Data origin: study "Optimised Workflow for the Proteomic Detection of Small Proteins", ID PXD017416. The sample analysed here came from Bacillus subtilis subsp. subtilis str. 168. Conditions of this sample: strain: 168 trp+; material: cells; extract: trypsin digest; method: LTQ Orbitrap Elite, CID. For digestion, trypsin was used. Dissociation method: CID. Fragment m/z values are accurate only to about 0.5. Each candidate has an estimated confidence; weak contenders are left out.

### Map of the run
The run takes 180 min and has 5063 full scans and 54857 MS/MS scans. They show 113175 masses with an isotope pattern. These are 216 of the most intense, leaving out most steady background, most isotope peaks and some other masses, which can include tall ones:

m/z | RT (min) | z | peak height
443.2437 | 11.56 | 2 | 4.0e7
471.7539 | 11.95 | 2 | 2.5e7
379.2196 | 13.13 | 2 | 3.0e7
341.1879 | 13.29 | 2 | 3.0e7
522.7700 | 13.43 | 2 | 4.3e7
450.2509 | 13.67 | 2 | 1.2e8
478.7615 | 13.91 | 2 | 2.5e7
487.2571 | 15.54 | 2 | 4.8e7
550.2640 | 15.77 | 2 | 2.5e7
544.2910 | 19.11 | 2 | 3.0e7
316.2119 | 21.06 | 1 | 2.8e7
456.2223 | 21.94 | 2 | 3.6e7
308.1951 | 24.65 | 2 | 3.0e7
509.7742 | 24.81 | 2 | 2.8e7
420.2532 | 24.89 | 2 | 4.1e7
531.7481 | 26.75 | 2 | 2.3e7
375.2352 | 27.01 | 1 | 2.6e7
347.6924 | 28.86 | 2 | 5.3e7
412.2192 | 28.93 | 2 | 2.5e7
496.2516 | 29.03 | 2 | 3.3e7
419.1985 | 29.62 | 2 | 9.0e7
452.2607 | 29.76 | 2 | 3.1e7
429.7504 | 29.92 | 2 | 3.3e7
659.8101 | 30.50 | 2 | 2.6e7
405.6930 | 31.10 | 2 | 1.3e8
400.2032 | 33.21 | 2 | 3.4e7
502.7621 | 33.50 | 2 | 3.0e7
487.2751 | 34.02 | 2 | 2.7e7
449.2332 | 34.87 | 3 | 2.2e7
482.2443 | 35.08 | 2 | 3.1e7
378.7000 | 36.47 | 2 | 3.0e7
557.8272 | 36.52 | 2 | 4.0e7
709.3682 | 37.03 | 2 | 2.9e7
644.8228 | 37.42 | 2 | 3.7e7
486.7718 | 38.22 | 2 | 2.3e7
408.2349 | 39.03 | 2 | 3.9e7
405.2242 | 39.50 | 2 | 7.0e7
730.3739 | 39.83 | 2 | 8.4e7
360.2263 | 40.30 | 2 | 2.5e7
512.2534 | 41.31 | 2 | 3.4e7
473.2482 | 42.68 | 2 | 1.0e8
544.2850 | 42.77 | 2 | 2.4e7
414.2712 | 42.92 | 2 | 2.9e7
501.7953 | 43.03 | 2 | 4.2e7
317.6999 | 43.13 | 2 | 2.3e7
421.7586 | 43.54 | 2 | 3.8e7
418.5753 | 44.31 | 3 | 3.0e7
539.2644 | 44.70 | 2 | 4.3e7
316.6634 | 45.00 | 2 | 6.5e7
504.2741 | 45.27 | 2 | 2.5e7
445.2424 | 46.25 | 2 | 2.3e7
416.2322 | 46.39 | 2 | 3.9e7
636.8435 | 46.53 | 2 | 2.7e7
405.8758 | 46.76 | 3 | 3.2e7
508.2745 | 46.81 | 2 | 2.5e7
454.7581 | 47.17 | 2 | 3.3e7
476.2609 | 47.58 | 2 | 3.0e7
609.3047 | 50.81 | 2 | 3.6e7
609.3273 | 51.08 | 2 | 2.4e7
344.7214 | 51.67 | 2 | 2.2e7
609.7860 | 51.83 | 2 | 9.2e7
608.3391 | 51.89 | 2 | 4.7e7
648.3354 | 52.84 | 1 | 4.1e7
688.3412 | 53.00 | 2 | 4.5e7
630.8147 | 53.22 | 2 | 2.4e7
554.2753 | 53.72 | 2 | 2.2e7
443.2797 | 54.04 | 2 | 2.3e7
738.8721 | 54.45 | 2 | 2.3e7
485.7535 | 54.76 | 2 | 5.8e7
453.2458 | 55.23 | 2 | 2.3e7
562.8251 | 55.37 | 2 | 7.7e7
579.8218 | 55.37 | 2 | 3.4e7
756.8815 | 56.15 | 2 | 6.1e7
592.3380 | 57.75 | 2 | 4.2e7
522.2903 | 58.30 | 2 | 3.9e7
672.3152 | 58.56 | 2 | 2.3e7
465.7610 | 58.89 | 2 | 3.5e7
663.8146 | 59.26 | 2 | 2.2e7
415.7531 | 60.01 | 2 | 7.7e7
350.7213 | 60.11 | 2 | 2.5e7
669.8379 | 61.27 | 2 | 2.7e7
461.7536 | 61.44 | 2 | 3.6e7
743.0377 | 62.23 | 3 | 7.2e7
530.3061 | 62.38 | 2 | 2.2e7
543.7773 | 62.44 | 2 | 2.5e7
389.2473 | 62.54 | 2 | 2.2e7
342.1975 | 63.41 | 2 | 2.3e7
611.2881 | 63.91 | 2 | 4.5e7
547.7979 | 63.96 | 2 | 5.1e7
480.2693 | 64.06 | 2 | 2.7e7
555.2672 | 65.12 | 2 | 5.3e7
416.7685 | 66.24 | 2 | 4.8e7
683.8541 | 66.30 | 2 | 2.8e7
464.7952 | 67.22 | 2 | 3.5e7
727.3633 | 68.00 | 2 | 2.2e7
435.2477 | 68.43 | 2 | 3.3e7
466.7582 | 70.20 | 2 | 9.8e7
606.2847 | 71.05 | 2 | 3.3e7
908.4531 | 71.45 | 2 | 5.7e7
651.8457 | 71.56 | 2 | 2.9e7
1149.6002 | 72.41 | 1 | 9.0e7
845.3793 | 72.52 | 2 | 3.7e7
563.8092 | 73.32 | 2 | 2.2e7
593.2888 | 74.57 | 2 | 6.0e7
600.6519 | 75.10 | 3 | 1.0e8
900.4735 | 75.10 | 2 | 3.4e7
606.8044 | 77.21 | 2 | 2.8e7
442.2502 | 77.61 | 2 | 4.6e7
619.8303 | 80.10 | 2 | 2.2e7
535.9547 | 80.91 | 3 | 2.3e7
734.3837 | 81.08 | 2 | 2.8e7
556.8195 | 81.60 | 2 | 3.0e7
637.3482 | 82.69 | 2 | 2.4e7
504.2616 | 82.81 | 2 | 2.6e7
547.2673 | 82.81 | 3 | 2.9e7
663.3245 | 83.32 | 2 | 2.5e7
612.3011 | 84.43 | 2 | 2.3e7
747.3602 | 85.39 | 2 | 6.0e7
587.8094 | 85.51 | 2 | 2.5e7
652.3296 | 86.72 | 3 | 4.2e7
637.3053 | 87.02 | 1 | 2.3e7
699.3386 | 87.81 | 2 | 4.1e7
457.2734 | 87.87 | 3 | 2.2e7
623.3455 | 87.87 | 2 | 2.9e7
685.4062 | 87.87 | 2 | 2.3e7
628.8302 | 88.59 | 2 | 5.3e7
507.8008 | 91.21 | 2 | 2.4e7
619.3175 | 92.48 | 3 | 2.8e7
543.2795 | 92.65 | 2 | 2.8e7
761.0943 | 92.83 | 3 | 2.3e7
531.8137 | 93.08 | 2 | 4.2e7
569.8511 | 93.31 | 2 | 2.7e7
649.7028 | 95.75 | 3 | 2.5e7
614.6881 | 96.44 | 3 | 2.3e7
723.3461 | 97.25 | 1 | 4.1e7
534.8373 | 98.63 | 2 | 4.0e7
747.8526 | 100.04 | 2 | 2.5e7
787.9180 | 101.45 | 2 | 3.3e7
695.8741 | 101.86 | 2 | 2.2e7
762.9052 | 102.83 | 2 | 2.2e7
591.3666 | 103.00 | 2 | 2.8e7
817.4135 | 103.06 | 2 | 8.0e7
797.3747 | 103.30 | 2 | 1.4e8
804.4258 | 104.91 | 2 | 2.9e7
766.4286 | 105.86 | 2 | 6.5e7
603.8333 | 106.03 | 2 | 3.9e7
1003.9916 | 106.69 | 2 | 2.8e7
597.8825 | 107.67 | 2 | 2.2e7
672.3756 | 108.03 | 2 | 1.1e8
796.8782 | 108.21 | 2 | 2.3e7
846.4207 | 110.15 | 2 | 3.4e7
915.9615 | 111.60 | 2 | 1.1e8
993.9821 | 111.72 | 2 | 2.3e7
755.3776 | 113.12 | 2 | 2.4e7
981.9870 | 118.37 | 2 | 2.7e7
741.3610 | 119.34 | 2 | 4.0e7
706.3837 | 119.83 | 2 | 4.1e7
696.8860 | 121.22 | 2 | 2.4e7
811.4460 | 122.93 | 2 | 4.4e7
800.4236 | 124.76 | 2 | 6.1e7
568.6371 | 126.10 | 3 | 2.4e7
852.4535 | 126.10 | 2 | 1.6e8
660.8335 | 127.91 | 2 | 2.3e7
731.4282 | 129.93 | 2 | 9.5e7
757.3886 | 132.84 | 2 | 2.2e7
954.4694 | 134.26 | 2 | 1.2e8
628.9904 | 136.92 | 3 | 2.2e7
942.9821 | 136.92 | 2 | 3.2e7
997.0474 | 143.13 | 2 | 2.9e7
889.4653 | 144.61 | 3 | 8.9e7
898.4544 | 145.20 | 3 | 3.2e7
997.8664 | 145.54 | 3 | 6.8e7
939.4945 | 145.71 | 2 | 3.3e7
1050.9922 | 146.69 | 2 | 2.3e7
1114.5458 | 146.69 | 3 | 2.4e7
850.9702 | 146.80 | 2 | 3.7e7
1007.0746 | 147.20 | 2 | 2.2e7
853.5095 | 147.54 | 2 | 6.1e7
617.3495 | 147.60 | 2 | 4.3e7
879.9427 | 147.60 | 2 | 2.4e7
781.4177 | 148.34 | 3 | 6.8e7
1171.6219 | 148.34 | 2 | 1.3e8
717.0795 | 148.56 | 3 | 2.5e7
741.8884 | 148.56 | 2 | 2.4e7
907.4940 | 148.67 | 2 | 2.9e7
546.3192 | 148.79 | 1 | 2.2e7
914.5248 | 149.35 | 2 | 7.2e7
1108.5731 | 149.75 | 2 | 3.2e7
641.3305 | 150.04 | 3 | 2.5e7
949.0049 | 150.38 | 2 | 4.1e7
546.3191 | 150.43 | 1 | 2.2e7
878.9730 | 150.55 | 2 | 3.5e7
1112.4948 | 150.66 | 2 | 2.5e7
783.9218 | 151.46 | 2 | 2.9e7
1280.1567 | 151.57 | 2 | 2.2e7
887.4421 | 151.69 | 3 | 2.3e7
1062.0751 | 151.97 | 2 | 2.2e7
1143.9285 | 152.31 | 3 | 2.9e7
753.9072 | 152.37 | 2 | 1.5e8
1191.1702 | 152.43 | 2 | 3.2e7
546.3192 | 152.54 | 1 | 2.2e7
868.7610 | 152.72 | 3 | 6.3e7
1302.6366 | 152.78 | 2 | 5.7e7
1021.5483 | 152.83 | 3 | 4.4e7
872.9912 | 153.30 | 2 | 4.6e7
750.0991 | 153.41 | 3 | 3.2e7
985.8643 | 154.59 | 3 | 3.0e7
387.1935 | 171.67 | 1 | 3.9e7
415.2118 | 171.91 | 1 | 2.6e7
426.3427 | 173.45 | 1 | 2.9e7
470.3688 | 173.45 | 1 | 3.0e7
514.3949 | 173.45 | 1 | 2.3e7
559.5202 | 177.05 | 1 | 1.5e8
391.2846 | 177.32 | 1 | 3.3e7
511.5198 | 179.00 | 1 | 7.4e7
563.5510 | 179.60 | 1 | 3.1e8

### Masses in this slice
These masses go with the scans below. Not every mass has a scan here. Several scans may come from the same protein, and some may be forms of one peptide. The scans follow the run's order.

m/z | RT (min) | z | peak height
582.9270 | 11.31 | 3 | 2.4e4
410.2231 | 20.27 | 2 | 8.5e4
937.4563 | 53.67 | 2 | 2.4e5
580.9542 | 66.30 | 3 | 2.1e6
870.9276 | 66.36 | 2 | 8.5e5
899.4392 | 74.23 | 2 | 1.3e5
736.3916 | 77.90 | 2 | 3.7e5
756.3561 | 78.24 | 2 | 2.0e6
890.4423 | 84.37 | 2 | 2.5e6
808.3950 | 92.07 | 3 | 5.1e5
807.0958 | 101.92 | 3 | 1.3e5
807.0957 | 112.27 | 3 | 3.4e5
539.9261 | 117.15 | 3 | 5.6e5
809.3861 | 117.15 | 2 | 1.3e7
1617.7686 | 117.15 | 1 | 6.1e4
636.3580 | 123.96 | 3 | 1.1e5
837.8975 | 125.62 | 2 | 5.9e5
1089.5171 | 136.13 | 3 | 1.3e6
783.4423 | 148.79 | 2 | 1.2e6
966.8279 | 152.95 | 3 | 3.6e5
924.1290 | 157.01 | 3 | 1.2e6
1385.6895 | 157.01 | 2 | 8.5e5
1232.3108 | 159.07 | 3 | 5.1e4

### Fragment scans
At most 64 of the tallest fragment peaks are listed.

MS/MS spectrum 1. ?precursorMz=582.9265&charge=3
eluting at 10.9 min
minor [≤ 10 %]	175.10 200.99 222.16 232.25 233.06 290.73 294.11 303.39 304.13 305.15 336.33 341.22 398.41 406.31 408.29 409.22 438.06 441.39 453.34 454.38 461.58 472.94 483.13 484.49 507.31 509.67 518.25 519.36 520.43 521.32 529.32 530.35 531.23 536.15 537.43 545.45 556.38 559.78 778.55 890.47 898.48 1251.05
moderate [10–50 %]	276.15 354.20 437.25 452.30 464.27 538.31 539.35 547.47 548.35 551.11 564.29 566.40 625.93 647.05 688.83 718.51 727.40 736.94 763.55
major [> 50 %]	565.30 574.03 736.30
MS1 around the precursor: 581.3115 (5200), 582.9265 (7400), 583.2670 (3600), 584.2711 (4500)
Annotated peaks: none made
Top hit: no confident match

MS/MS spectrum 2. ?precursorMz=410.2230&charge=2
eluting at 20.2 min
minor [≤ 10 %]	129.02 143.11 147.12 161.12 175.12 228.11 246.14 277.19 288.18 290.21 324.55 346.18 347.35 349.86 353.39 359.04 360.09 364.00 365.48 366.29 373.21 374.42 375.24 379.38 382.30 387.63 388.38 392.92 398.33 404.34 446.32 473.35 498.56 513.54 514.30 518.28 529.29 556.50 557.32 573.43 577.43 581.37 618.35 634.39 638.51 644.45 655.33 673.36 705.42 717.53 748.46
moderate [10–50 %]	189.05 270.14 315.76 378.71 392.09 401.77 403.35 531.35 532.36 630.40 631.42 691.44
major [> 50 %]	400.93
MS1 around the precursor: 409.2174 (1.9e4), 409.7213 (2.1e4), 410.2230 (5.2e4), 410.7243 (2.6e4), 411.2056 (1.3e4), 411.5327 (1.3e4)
Annotated peaks: 147.12 -> y1, 246.14 -> y2, 446.32 -> y4, 577.43 -> y5, 634.39 -> y6, 691.44 -> y7, 748.46 -> y8, 473.35 -> b6, 655.33 -> b8-18, 400.93 -> precursor-18^2
Top hit: AGGGMVTVK [firm]

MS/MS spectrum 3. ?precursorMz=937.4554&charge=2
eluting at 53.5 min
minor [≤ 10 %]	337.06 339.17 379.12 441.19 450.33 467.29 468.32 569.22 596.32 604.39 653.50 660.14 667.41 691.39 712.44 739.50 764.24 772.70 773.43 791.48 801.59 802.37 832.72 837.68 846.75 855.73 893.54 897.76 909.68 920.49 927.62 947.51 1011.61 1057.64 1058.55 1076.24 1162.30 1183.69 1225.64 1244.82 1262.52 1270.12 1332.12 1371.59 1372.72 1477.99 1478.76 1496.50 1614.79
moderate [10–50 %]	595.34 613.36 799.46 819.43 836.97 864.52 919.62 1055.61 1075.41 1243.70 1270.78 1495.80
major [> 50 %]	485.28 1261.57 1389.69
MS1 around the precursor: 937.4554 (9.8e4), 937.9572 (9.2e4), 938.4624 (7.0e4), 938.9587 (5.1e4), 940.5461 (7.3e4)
Annotated peaks: 485.28 -> y4, 613.36 -> y5, 712.44 -> y6, 799.46 -> y7, 927.62 -> y8, 1055.61 -> y9, 1183.69 -> y10, 1270.78 -> y11, 1495.80 -> y13, 379.12 -> b3, 604.39 -> b5, 691.39 -> b6, 819.43 -> b7, 947.51 -> b8, 1075.41 -> b9, 1261.57 -> b11, 1389.69 -> b12, 1614.79 -> b14, 467.29 -> y4-18, 468.32 -> y4-17, 595.34 -> y5-18, 1057.64 -> b9-18, 1243.70 -> b11-18, 1371.59 -> b12-18, 1372.72 -> b12-17, 791.48 -> a7, 1076.24 -> b9 isotope, 1244.82 -> b11-18 isotope, 1262.52 -> b11 isotope
Top hit: SYQPQSQQQSVQPQLQ [firm]

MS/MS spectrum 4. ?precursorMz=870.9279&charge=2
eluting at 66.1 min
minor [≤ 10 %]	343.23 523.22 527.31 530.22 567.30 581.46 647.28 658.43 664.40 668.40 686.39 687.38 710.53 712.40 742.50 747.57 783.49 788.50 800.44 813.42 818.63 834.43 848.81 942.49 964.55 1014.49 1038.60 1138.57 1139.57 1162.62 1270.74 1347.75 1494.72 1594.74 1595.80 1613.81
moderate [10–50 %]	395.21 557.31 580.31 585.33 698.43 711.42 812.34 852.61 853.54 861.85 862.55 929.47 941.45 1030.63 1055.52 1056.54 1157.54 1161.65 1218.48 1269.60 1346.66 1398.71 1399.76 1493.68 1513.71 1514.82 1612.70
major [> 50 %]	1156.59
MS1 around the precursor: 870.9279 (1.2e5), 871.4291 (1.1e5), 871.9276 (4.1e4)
Annotated peaks: 395.21 -> y3, 523.22 -> y4, 580.31 -> y5, 711.42 -> y6, 812.34 -> y7, 941.45 -> y8, 1055.52 -> y9, 1156.59 -> y10, 1269.60 -> y11, 1398.71 -> y12, 1513.71 -> y13, 1612.70 -> y14, 343.23 -> b3, 585.33 -> b5, 686.39 -> b6, 800.44 -> b7, 929.47 -> b8, 1030.63 -> b9, 1161.65 -> b10, 1218.48 -> b11, 1346.66 -> b12, 1493.68 -> b13, 1594.74 -> b14, 1038.60 -> y9-17, 1138.57 -> y10-18, 567.30 -> b5-18, 668.40 -> b6-18, 783.49 -> b7-17, 557.31 -> a5, 658.43 -> a6, 861.85 -> precursor-18^2, 581.46 -> y5 isotope, 712.40 -> y6 isotope, 813.42 -> y7 isotope, 942.49 -> y8 isotope, 1056.54 -> y9 isotope, 1157.54 -> y10 isotope, 1162.62 -> b10 isotope, 1270.74 -> y11 isotope, 1347.75 -> b12 isotope, 1399.76 -> y12 isotope, 1494.72 -> b13 isotope, 1514.82 -> y13 isotope, 1613.81 -> y14 isotope
Top hit: KVDEITNETMGQFTK [firm]

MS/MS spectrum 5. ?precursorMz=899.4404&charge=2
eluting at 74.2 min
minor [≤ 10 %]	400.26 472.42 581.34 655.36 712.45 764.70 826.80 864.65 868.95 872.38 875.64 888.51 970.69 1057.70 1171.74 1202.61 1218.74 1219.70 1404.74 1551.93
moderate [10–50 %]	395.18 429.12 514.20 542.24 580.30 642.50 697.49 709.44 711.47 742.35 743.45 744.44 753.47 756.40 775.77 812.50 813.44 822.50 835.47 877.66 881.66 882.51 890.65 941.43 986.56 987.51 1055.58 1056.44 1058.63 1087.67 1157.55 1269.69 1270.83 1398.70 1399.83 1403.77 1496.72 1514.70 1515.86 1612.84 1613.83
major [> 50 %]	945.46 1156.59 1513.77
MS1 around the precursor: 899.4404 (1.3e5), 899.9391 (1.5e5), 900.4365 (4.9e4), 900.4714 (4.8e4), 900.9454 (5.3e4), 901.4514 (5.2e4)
Relative to scan 4, this peptide measures about 57.02 Da heavier. Recurring here: that scan's y7, y8, y9, y10, y11, y12, y13 and y14. Moved by the same mass: that scan's b3 to 400.26, b5 to 642.50, b6 to 743.45, b8 to 986.56, b9 to 1087.67.
Annotated peaks: 395.18 -> y3, 580.30 -> y5, 711.47 -> y6, 812.50 -> y7, 941.43 -> y8, 1055.58 -> y9, 1156.59 -> y10, 1269.69 -> y11, 1398.70 -> y12, 1513.77 -> y13, 1612.84 -> y14, 400.26 -> b3, 642.50 -> b5, 743.45 -> b6, 986.56 -> b8, 1087.67 -> b9, 1218.74 -> b10, 1403.77 -> b12, 1496.72 -> y13-17, 890.65 -> precursor-18^2, 581.34 -> y5 isotope, 813.44 -> y7 isotope, 1056.44 -> y9 isotope, 1157.55 -> y10 isotope, 1270.83 -> y11 isotope, 1399.83 -> y12 isotope, 1404.74 -> b12 isotope, 1514.70 -> y13 isotope, 1613.83 -> y14 isotope
Top hit: (cam)-KVDEITNETMGQFTK [fair]

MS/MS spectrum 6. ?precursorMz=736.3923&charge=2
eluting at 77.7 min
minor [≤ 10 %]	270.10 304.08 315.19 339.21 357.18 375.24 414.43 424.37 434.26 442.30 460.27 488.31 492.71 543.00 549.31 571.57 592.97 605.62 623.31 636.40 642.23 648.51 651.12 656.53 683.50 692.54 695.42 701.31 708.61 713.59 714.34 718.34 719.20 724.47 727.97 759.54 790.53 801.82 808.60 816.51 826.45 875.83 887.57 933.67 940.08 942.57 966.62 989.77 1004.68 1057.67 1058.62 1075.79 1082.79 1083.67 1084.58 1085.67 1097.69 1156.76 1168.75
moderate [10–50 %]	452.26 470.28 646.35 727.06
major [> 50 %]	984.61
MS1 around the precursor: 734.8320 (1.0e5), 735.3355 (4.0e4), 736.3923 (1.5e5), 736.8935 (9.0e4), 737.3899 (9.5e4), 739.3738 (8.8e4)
Annotated peaks: 434.26 -> y4, 549.31 -> y5, 646.35 -> y6, 759.54 -> y7, 816.51 -> y8, 887.57 -> y9, 984.61 -> y10, 592.97 -> y12^2, 636.40 -> y13^2, 488.31 -> b5, 656.53 -> b7, 713.59 -> b8, 826.45 -> b9, 357.18 -> b4-18, 470.28 -> b5-18, 808.60 -> b9-18, 460.27 -> a5, 1168.75 -> a13, 727.06 -> precursor-18^2
Top hit: SISSLPAGIPDGTTR [firm]

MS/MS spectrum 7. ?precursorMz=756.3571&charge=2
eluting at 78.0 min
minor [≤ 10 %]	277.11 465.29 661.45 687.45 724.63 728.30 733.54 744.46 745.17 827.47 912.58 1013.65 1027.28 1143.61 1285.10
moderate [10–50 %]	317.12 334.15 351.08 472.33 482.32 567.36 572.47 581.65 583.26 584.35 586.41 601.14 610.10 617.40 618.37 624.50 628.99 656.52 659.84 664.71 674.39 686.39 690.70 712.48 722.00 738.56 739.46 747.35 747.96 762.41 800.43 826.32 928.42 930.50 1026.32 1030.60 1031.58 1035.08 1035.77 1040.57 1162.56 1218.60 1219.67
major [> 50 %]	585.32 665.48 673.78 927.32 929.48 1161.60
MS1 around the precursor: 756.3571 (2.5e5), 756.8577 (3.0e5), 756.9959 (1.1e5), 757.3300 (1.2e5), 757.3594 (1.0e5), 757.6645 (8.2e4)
Against scan 4, the neutral mass is about 229.14 Da lighter. Shared peaks include that scan's b5, b6, b7, b8, b9, b10 and b11. Shifted by that mass: scan 4's y5 to 351.08 (y3 here), y6 to 482.32 (y4 here), y7 to 583.26 (y5 here), y9 to 826.32 (y7 here), y10 to 927.32 (y8 here).
Annotated peaks: 351.08 -> y3, 482.32 -> y4, 583.26 -> y5, 826.32 -> y7, 927.32 -> y8, 1040.57 -> y9, 472.33 -> b4, 585.32 -> b5, 686.39 -> b6, 800.43 -> b7, 929.48 -> b8, 1030.60 -> b9, 1161.60 -> b10, 1218.60 -> b11, 673.78 -> b12^2, 277.11 -> y2-17, 334.15 -> y3-17, 567.36 -> b5-18, 1143.61 -> b10-18, 465.29 -> b8^2 or y4-17, 747.35 -> precursor-18^2, 584.35 -> y5 isotope, 586.41 -> b5 isotope, 687.45 -> b6 isotope, 827.47 -> y7 isotope, 928.42 -> y8 isotope, 930.50 -> b8 isotope, 1031.58 -> b9 isotope, 1162.56 -> b10 isotope, 1219.67 -> b11 isotope
Top hit: KVDEITNETMGQF [firm]

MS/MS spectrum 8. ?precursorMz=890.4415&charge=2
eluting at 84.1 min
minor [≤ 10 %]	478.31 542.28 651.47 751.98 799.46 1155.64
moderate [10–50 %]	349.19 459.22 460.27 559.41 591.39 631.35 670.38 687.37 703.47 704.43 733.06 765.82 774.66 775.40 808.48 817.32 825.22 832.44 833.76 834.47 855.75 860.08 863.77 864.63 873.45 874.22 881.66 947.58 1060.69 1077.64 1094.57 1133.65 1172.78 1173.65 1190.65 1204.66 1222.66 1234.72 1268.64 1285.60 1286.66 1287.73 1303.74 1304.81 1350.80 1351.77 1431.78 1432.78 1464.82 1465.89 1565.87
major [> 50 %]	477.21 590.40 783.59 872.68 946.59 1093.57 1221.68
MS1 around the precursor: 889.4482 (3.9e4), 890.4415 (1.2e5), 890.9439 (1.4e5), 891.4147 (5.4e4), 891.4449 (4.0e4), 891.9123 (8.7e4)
Annotated peaks: 349.19 -> y3, 477.21 -> y4, 590.40 -> y5, 703.47 -> y6, 832.44 -> y7, 946.59 -> y8, 1093.57 -> y9, 1221.68 -> y10, 1350.80 -> y11, 1464.82 -> y12, 733.06 -> y12^2, 1565.87 -> y13, 783.59 -> y13^2, 559.41 -> b5, 687.37 -> b6, 834.47 -> b7, 1077.64 -> b9, 1190.65 -> b10, 1303.74 -> b11, 1431.78 -> b12, 459.22 -> y4-18, 460.27 -> y4-17, 1204.66 -> y10-17, 542.28 -> b5-17, 670.38 -> b6-17, 1173.65 -> b10-17, 1286.66 -> b11-17, 881.66 -> precursor-18^2, 478.31 -> y4 isotope, 591.39 -> y5 isotope, 704.43 -> y6 isotope, 947.58 -> y8 isotope, 1094.57 -> y9 isotope, 1222.66 -> y10 isotope, 1287.73 -> b11-17 isotope, 1304.81 -> b11 isotope, 1351.77 -> y11 isotope, 1432.78 -> b12 isotope
Top hit: ITTNEQFNELIQSDK [firm]

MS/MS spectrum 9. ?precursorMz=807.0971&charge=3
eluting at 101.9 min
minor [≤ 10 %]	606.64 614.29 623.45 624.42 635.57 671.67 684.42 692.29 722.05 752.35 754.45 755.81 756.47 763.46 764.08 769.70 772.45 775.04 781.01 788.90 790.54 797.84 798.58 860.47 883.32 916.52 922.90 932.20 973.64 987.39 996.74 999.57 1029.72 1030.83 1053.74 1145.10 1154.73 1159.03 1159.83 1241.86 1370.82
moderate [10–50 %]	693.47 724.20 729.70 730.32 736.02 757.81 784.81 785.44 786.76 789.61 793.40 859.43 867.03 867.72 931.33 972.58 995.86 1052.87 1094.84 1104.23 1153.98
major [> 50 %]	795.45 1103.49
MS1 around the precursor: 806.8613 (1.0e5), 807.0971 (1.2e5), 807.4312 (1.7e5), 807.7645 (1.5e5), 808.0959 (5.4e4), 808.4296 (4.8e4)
Annotated peaks: 793.40 -> y13^2, 867.03 -> y14^2, 995.86 -> y16^2, 1052.87 -> y17^2, 1103.49 -> y18^2, 1153.98 -> y19^2, 624.42 -> b10^2, 736.02 -> y18^3 or b12-18^2, 931.33 -> y15^2 or y8
Top hit: ITTNEQFNE(cam)LIQSDKEIIVK [speculative] or ITTNEQFNELIQSD(cam)KEIIVK [speculative] or ITTNEQFNELIQSDKE(cam)IIVK [speculative] or ITTNEQFNELIQSDK(cam)EIIVK [speculative]
The site of the modification is ambiguous.

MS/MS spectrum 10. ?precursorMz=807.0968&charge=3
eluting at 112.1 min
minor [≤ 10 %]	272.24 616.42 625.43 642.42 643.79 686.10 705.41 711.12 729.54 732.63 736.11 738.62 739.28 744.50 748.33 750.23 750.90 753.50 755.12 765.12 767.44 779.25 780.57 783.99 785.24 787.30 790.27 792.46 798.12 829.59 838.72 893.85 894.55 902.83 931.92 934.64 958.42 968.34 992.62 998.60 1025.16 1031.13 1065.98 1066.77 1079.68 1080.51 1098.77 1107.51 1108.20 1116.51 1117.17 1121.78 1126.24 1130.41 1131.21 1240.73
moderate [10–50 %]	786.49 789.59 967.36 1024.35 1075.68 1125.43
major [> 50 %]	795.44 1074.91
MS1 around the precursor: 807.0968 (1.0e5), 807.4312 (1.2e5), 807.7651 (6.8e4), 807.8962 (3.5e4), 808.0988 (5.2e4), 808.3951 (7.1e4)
Annotated peaks: 765.12 -> y13^2, 838.72 -> y14^2, 902.83 -> y15^2, 967.36 -> y16^2, 1024.35 -> y17^2, 1074.91 -> y18^2, 1125.43 -> y19^2, 272.24 -> b2, 744.50 -> b6, 829.59 -> y14-18^2
Top hit: (cam)-ITTNEQFNELIQSDKEIIVK [fair]

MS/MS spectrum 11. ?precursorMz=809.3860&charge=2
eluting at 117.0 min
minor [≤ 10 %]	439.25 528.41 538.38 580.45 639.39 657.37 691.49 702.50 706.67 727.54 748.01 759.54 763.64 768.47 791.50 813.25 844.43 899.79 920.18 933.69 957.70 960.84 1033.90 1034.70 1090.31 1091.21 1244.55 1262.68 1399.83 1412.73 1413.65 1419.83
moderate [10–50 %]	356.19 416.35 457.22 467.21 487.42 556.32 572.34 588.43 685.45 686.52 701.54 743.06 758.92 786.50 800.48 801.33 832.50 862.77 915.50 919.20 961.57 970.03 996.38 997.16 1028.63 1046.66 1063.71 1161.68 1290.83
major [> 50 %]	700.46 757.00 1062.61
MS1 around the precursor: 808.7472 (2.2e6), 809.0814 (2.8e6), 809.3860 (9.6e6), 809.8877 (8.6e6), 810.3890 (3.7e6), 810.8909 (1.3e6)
Annotated peaks: 356.19 -> y3, 572.34 -> y5, 685.45 -> y6, 832.50 -> y7, 961.57 -> y8, 1062.61 -> y9, 1161.68 -> y10, 1290.83 -> y11, 1419.83 -> y12, 758.92 -> y13^2, 457.22 -> b4, 556.32 -> b5, 657.37 -> b6, 786.50 -> b7, 933.69 -> b8, 1046.66 -> b9, 1262.68 -> b11, 1399.83 -> b12, 700.46 -> b12^2, 757.00 -> b13^2, 439.25 -> b4-18, 538.38 -> b5-18, 639.39 -> b6-18, 768.47 -> b7-18, 915.50 -> b8-18, 1028.63 -> b9-18, 528.41 -> a5, 800.48 -> precursor-18^2, 1063.71 -> y9 isotope
Top hit: TPEEVTEFLSEHIS [firm]

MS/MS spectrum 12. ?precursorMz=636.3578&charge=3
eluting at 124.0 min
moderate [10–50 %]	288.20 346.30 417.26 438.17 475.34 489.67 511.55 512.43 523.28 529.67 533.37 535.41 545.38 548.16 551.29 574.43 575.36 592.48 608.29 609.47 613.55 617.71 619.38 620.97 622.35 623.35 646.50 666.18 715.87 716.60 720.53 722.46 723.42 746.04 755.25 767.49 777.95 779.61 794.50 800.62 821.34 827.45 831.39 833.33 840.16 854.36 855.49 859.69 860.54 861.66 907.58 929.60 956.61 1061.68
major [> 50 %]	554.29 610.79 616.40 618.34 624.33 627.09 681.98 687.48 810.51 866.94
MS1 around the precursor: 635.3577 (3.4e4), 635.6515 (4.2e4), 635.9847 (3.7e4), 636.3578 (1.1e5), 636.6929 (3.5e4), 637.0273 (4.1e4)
Annotated peaks: 288.20 -> y2, 417.26 -> y3, 545.38 -> y4, 616.40 -> y5, 687.48 -> y6, 800.62 -> y7, 929.60 -> y8, 794.50 -> b7, 907.58 -> b8, 554.29 -> b10^2, 610.79 -> b11^2, 646.50 -> b12^2, 681.98 -> b13^2, 746.04 -> b14^2, 810.51 -> b15^2, 866.94 -> b16^2
Top hit: (cam)-KPDSLPVLAELAAQEIR [fair]

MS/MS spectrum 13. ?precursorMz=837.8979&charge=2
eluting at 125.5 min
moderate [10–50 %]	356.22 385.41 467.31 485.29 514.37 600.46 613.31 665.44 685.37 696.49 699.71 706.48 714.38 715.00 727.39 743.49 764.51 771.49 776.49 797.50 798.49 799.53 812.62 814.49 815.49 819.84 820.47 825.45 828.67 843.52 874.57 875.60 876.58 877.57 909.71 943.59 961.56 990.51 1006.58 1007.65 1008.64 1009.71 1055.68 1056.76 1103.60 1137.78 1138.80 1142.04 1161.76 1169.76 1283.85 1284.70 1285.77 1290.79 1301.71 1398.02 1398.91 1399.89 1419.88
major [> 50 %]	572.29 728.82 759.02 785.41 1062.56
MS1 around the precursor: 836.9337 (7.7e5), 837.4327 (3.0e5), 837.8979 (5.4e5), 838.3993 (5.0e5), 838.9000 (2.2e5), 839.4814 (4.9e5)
Against scan 11, this peptide measures about 57.02 Da heavier. Shared peaks include that scan's y3, y5, y6, y8, y9, y10, y11 and y13^2. Shifted by that mass: scan 11's b4 to 514.37, b5 to 613.31, b6 to 714.38, b7 to 843.52, b8 to 990.51.
Annotated peaks: 356.22 -> y3, 485.29 -> y4, 572.29 -> y5, 685.37 -> y6, 961.56 -> y8, 1062.56 -> y9, 1161.76 -> y10, 1290.79 -> y11, 759.02 -> y13^2, 514.37 -> b4, 613.31 -> b5, 714.38 -> b6, 843.52 -> b7, 990.51 -> b8, 1103.60 -> b9, 785.41 -> b13^2, 467.31 -> y4-18, 814.49 -> y7-18, 825.45 -> b7-18, 1301.71 -> b11-18, 828.67 -> precursor-18^2
Top hit: (cam)-TPEEVTEFLSEHIS [good]

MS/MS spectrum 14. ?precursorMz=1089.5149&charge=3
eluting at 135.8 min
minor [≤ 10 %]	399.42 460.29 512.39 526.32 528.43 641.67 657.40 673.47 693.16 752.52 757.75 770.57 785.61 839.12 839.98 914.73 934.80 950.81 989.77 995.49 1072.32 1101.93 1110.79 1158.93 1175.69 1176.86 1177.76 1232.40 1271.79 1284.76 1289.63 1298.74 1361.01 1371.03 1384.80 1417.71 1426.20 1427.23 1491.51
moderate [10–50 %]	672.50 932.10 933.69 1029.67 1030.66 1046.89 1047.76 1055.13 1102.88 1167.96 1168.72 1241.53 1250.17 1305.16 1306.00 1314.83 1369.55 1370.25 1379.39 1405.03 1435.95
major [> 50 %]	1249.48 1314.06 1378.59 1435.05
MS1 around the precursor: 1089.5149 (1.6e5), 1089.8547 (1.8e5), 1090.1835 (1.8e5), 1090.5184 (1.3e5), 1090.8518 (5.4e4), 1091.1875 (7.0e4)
Annotated peaks: 460.29 -> y4, 672.50 -> y6, 785.61 -> y7, 914.73 -> y8, 1029.67 -> y9, 1384.80 -> y12, 693.16 -> y12^2, 757.75 -> y13^2, 839.12 -> y14^2, 932.10 -> y15^2, 1046.89 -> y17^2, 1167.96 -> y19^2, 1249.48 -> y20^2, 1314.06 -> y21^2, 1378.59 -> y22^2, 1435.05 -> y23^2, 1491.51 -> y24^2, 399.42 -> b4, 512.39 -> b5, 641.67 -> b6, 770.57 -> b7, 933.69 -> b8, 1175.69 -> b10, 1369.55 -> y22-18^2, 752.52 -> b7-18, 673.47 -> y6 isotope, 934.80 -> b8 isotope, 1030.66 -> y9 isotope
Top hit: IGDILEEYNQNDWYELNKDELPDLAEK [firm]

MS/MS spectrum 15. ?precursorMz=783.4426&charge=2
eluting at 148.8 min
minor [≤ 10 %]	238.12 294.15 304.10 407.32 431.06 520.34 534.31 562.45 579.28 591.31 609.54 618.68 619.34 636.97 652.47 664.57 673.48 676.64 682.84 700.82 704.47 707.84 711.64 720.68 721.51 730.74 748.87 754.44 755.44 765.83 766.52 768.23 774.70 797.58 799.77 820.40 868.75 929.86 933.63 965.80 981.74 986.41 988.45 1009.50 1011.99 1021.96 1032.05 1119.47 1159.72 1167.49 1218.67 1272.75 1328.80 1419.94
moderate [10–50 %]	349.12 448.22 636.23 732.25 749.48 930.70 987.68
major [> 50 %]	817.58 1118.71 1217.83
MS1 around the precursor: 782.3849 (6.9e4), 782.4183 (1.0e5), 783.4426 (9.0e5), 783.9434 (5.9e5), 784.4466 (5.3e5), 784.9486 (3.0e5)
Annotated peaks: 294.15 -> y2, 407.32 -> y3, 520.34 -> y4, 720.68 -> y6, 817.58 -> y7, 930.70 -> y8, 987.68 -> y9, 1118.71 -> y10, 1217.83 -> y11, 609.54 -> y11^2, 349.12 -> b2, 448.22 -> b3, 579.28 -> b4, 636.23 -> b5, 749.48 -> b6, 1159.72 -> b10, 1272.75 -> b11, 619.34 -> b5-17, 732.25 -> b6-17, 721.51 -> a6, 774.70 -> precursor-18^2, 1218.67 -> y11 isotope
Top hit: (cam)-YQVMGIPSLLIFK [fair]

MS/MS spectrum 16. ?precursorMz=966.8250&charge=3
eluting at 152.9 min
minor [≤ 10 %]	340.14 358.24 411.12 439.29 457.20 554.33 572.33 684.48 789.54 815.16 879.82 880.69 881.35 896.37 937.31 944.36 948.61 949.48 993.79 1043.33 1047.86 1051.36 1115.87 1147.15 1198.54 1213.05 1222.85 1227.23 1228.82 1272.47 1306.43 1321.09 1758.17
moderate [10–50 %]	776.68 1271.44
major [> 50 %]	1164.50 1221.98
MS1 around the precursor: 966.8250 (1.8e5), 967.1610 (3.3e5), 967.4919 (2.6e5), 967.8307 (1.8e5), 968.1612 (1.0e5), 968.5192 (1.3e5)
Annotated peaks: 879.82 -> y16^2, 937.31 -> y17^2, 993.79 -> y18^2, 1051.36 -> y19^2, 1115.87 -> y20^2, 1164.50 -> y21^2, 776.68 -> y21^3, 1221.98 -> y22^2, 1271.44 -> y23^2, 1321.09 -> y24^2, 358.24 -> b3, 572.33 -> b5, 340.14 -> b3-18, 439.29 -> b4-18
Top hit: EEVVDPEDIDMLQDLVLAATNEALKK [good]

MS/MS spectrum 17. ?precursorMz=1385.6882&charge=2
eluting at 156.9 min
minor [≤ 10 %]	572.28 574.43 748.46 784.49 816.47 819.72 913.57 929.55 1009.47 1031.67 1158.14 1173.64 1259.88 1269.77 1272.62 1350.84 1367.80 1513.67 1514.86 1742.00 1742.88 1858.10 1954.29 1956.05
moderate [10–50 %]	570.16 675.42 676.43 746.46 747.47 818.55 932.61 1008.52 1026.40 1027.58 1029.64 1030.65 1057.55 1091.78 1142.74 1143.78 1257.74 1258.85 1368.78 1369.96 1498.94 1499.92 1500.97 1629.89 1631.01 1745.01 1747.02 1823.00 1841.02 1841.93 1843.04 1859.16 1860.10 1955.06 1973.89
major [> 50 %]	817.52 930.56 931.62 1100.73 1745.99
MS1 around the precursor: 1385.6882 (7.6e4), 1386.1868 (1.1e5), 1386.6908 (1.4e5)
Annotated peaks: 574.43 -> y5, 675.42 -> y6, 746.46 -> y7, 817.52 -> y8, 930.56 -> y9, 1029.64 -> y10, 1142.74 -> y11, 1257.74 -> y12, 1498.94 -> y14, 1629.89 -> y15, 1745.01 -> y16, 1858.10 -> y17, 929.55 -> y17^2, 572.28 -> b5, 1026.40 -> b9, 1272.62 -> b11, 1513.67 -> b13, 1367.80 -> y13-18, 1368.78 -> y13-17, 1955.06 -> y18-18, 1008.52 -> b9-18, 913.57 -> y9-17 or b8, 1841.02 -> y17-17 or b16, 676.43 -> y6 isotope, 747.47 -> y7 isotope, 818.55 -> y8 isotope, 931.62 -> y9 isotope, 1143.78 -> y11 isotope, 1258.85 -> y12 isotope, 1369.96 -> y13-17 isotope, 1631.01 -> y15 isotope
Top hit: EEVVDPEDIDMLQDLVLAATNEALK [firm]

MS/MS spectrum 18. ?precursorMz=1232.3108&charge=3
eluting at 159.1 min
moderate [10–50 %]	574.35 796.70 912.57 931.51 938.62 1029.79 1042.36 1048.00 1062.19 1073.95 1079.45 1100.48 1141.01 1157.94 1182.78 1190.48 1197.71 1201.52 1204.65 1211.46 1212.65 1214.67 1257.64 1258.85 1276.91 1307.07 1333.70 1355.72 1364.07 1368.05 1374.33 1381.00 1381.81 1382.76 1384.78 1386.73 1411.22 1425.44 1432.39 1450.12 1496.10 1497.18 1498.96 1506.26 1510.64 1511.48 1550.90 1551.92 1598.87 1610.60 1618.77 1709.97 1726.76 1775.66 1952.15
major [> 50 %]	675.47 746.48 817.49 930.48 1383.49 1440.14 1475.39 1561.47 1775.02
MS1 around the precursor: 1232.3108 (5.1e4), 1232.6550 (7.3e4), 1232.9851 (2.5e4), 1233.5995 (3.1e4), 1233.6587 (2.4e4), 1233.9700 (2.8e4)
Relative to scan 17, the neutral mass is about 924.55 Da heavier. Shared peaks include scan 17's y5, y6, y7, y8 and y10.
Annotated peaks: 574.35 -> y5, 675.47 -> y6, 746.48 -> y7, 817.49 -> y8, 1029.79 -> y10, 1100.48 -> y20^2, 1157.94 -> y21^2, 1450.12 -> y26^2, 796.70 -> b7, 1182.78 -> b10, 1381.00 -> b12, 1496.10 -> b13, 1333.70 -> b23^2, 1383.49 -> b24^2, 1440.14 -> b25^2, 1475.39 -> b26^2, 1561.47 -> b28^2, 1618.77 -> b29^2, 1775.02 -> b32^2, 912.57 -> y9-18, 1374.33 -> b24-18^2, 930.48 -> y9 or y17^2, 1381.81 -> b12 isotope, 1497.18 -> b13 isotope
Top hit: EILDVIIKEEVVDPEDIDMLQ(deam)DLVLAATNEALK [good]

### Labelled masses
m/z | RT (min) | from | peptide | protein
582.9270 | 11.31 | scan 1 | unlabelled | -
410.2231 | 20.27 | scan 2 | AGGGMVTVK | yaaK
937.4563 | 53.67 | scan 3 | SYQPQSQQQSVQPQLQ | rok
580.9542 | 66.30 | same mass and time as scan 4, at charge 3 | KVDEITNETMGQFTK | yaaK
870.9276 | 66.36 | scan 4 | KVDEITNETMGQFTK | yaaK
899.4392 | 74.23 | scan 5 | (cam)-KVDEITNETMGQFTK (uncertain) | yaaK, if the peptide is right
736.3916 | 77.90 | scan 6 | SISSLPAGIPDGTTR | rok
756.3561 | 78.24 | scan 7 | KVDEITNETMGQF | yaaK
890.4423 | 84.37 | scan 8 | ITTNEQFNELIQSDK | ydbP
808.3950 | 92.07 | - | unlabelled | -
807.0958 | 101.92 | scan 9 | ITTNEQFNE(cam)LIQSDKEIIVK (only a guess) | ydbP, if the peptide is right
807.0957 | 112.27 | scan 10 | (cam)-ITTNEQFNELIQSDKEIIVK (uncertain) | ydbP, if the peptide is right
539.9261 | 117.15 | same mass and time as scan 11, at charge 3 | TPEEVTEFLSEHIS | ydbP
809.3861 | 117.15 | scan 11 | TPEEVTEFLSEHIS | ydbP
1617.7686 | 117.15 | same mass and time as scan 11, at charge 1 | TPEEVTEFLSEHIS | ydbP
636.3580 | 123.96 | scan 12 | (cam)-KPDSLPVLAELAAQEIR (uncertain) | rok, if the peptide is right
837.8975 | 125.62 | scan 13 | (cam)-TPEEVTEFLSEHIS | ydbP
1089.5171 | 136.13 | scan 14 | IGDILEEYNQNDWYELNKDELPDLAEK | ydbP
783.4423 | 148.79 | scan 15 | (cam)-YQVMGIPSLLIFK (uncertain) | ydbP, if the peptide is right
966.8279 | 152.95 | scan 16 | EEVVDPEDIDMLQDLVLAATNEALKK | yaaK
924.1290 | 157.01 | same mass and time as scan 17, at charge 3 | EEVVDPEDIDMLQDLVLAATNEALK | yaaK
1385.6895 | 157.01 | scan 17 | EEVVDPEDIDMLQDLVLAATNEALK | yaaK
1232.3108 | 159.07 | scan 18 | EILDVIIKEEVVDPEDIDMLQ(deam)DLVLAATNEALK | yaaK

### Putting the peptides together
- Scans 2, 4, 7, 16, 17 and 18: 6 peptides of Nucleoid-associated protein YaaK (yaaK, P24281). These scans cover residues 38-46 and 52-99 of its 107 residues. Scan 5 may belong here too.
- Scans 3 and 6: 2 peptides of Repressor Rok (rok, O34857). These scans cover residues 75-105 of its 191 residues. Scan 12 may belong here too.
- Scans 8, 11, 13 and 14: 3 peptides of Thioredoxin-like protein YdbP (ydbP, P96611). These scans cover residues 4-18, 39-65 and 93-106 of its 106 residues. Scans 9, 10 and 15 may belong here too.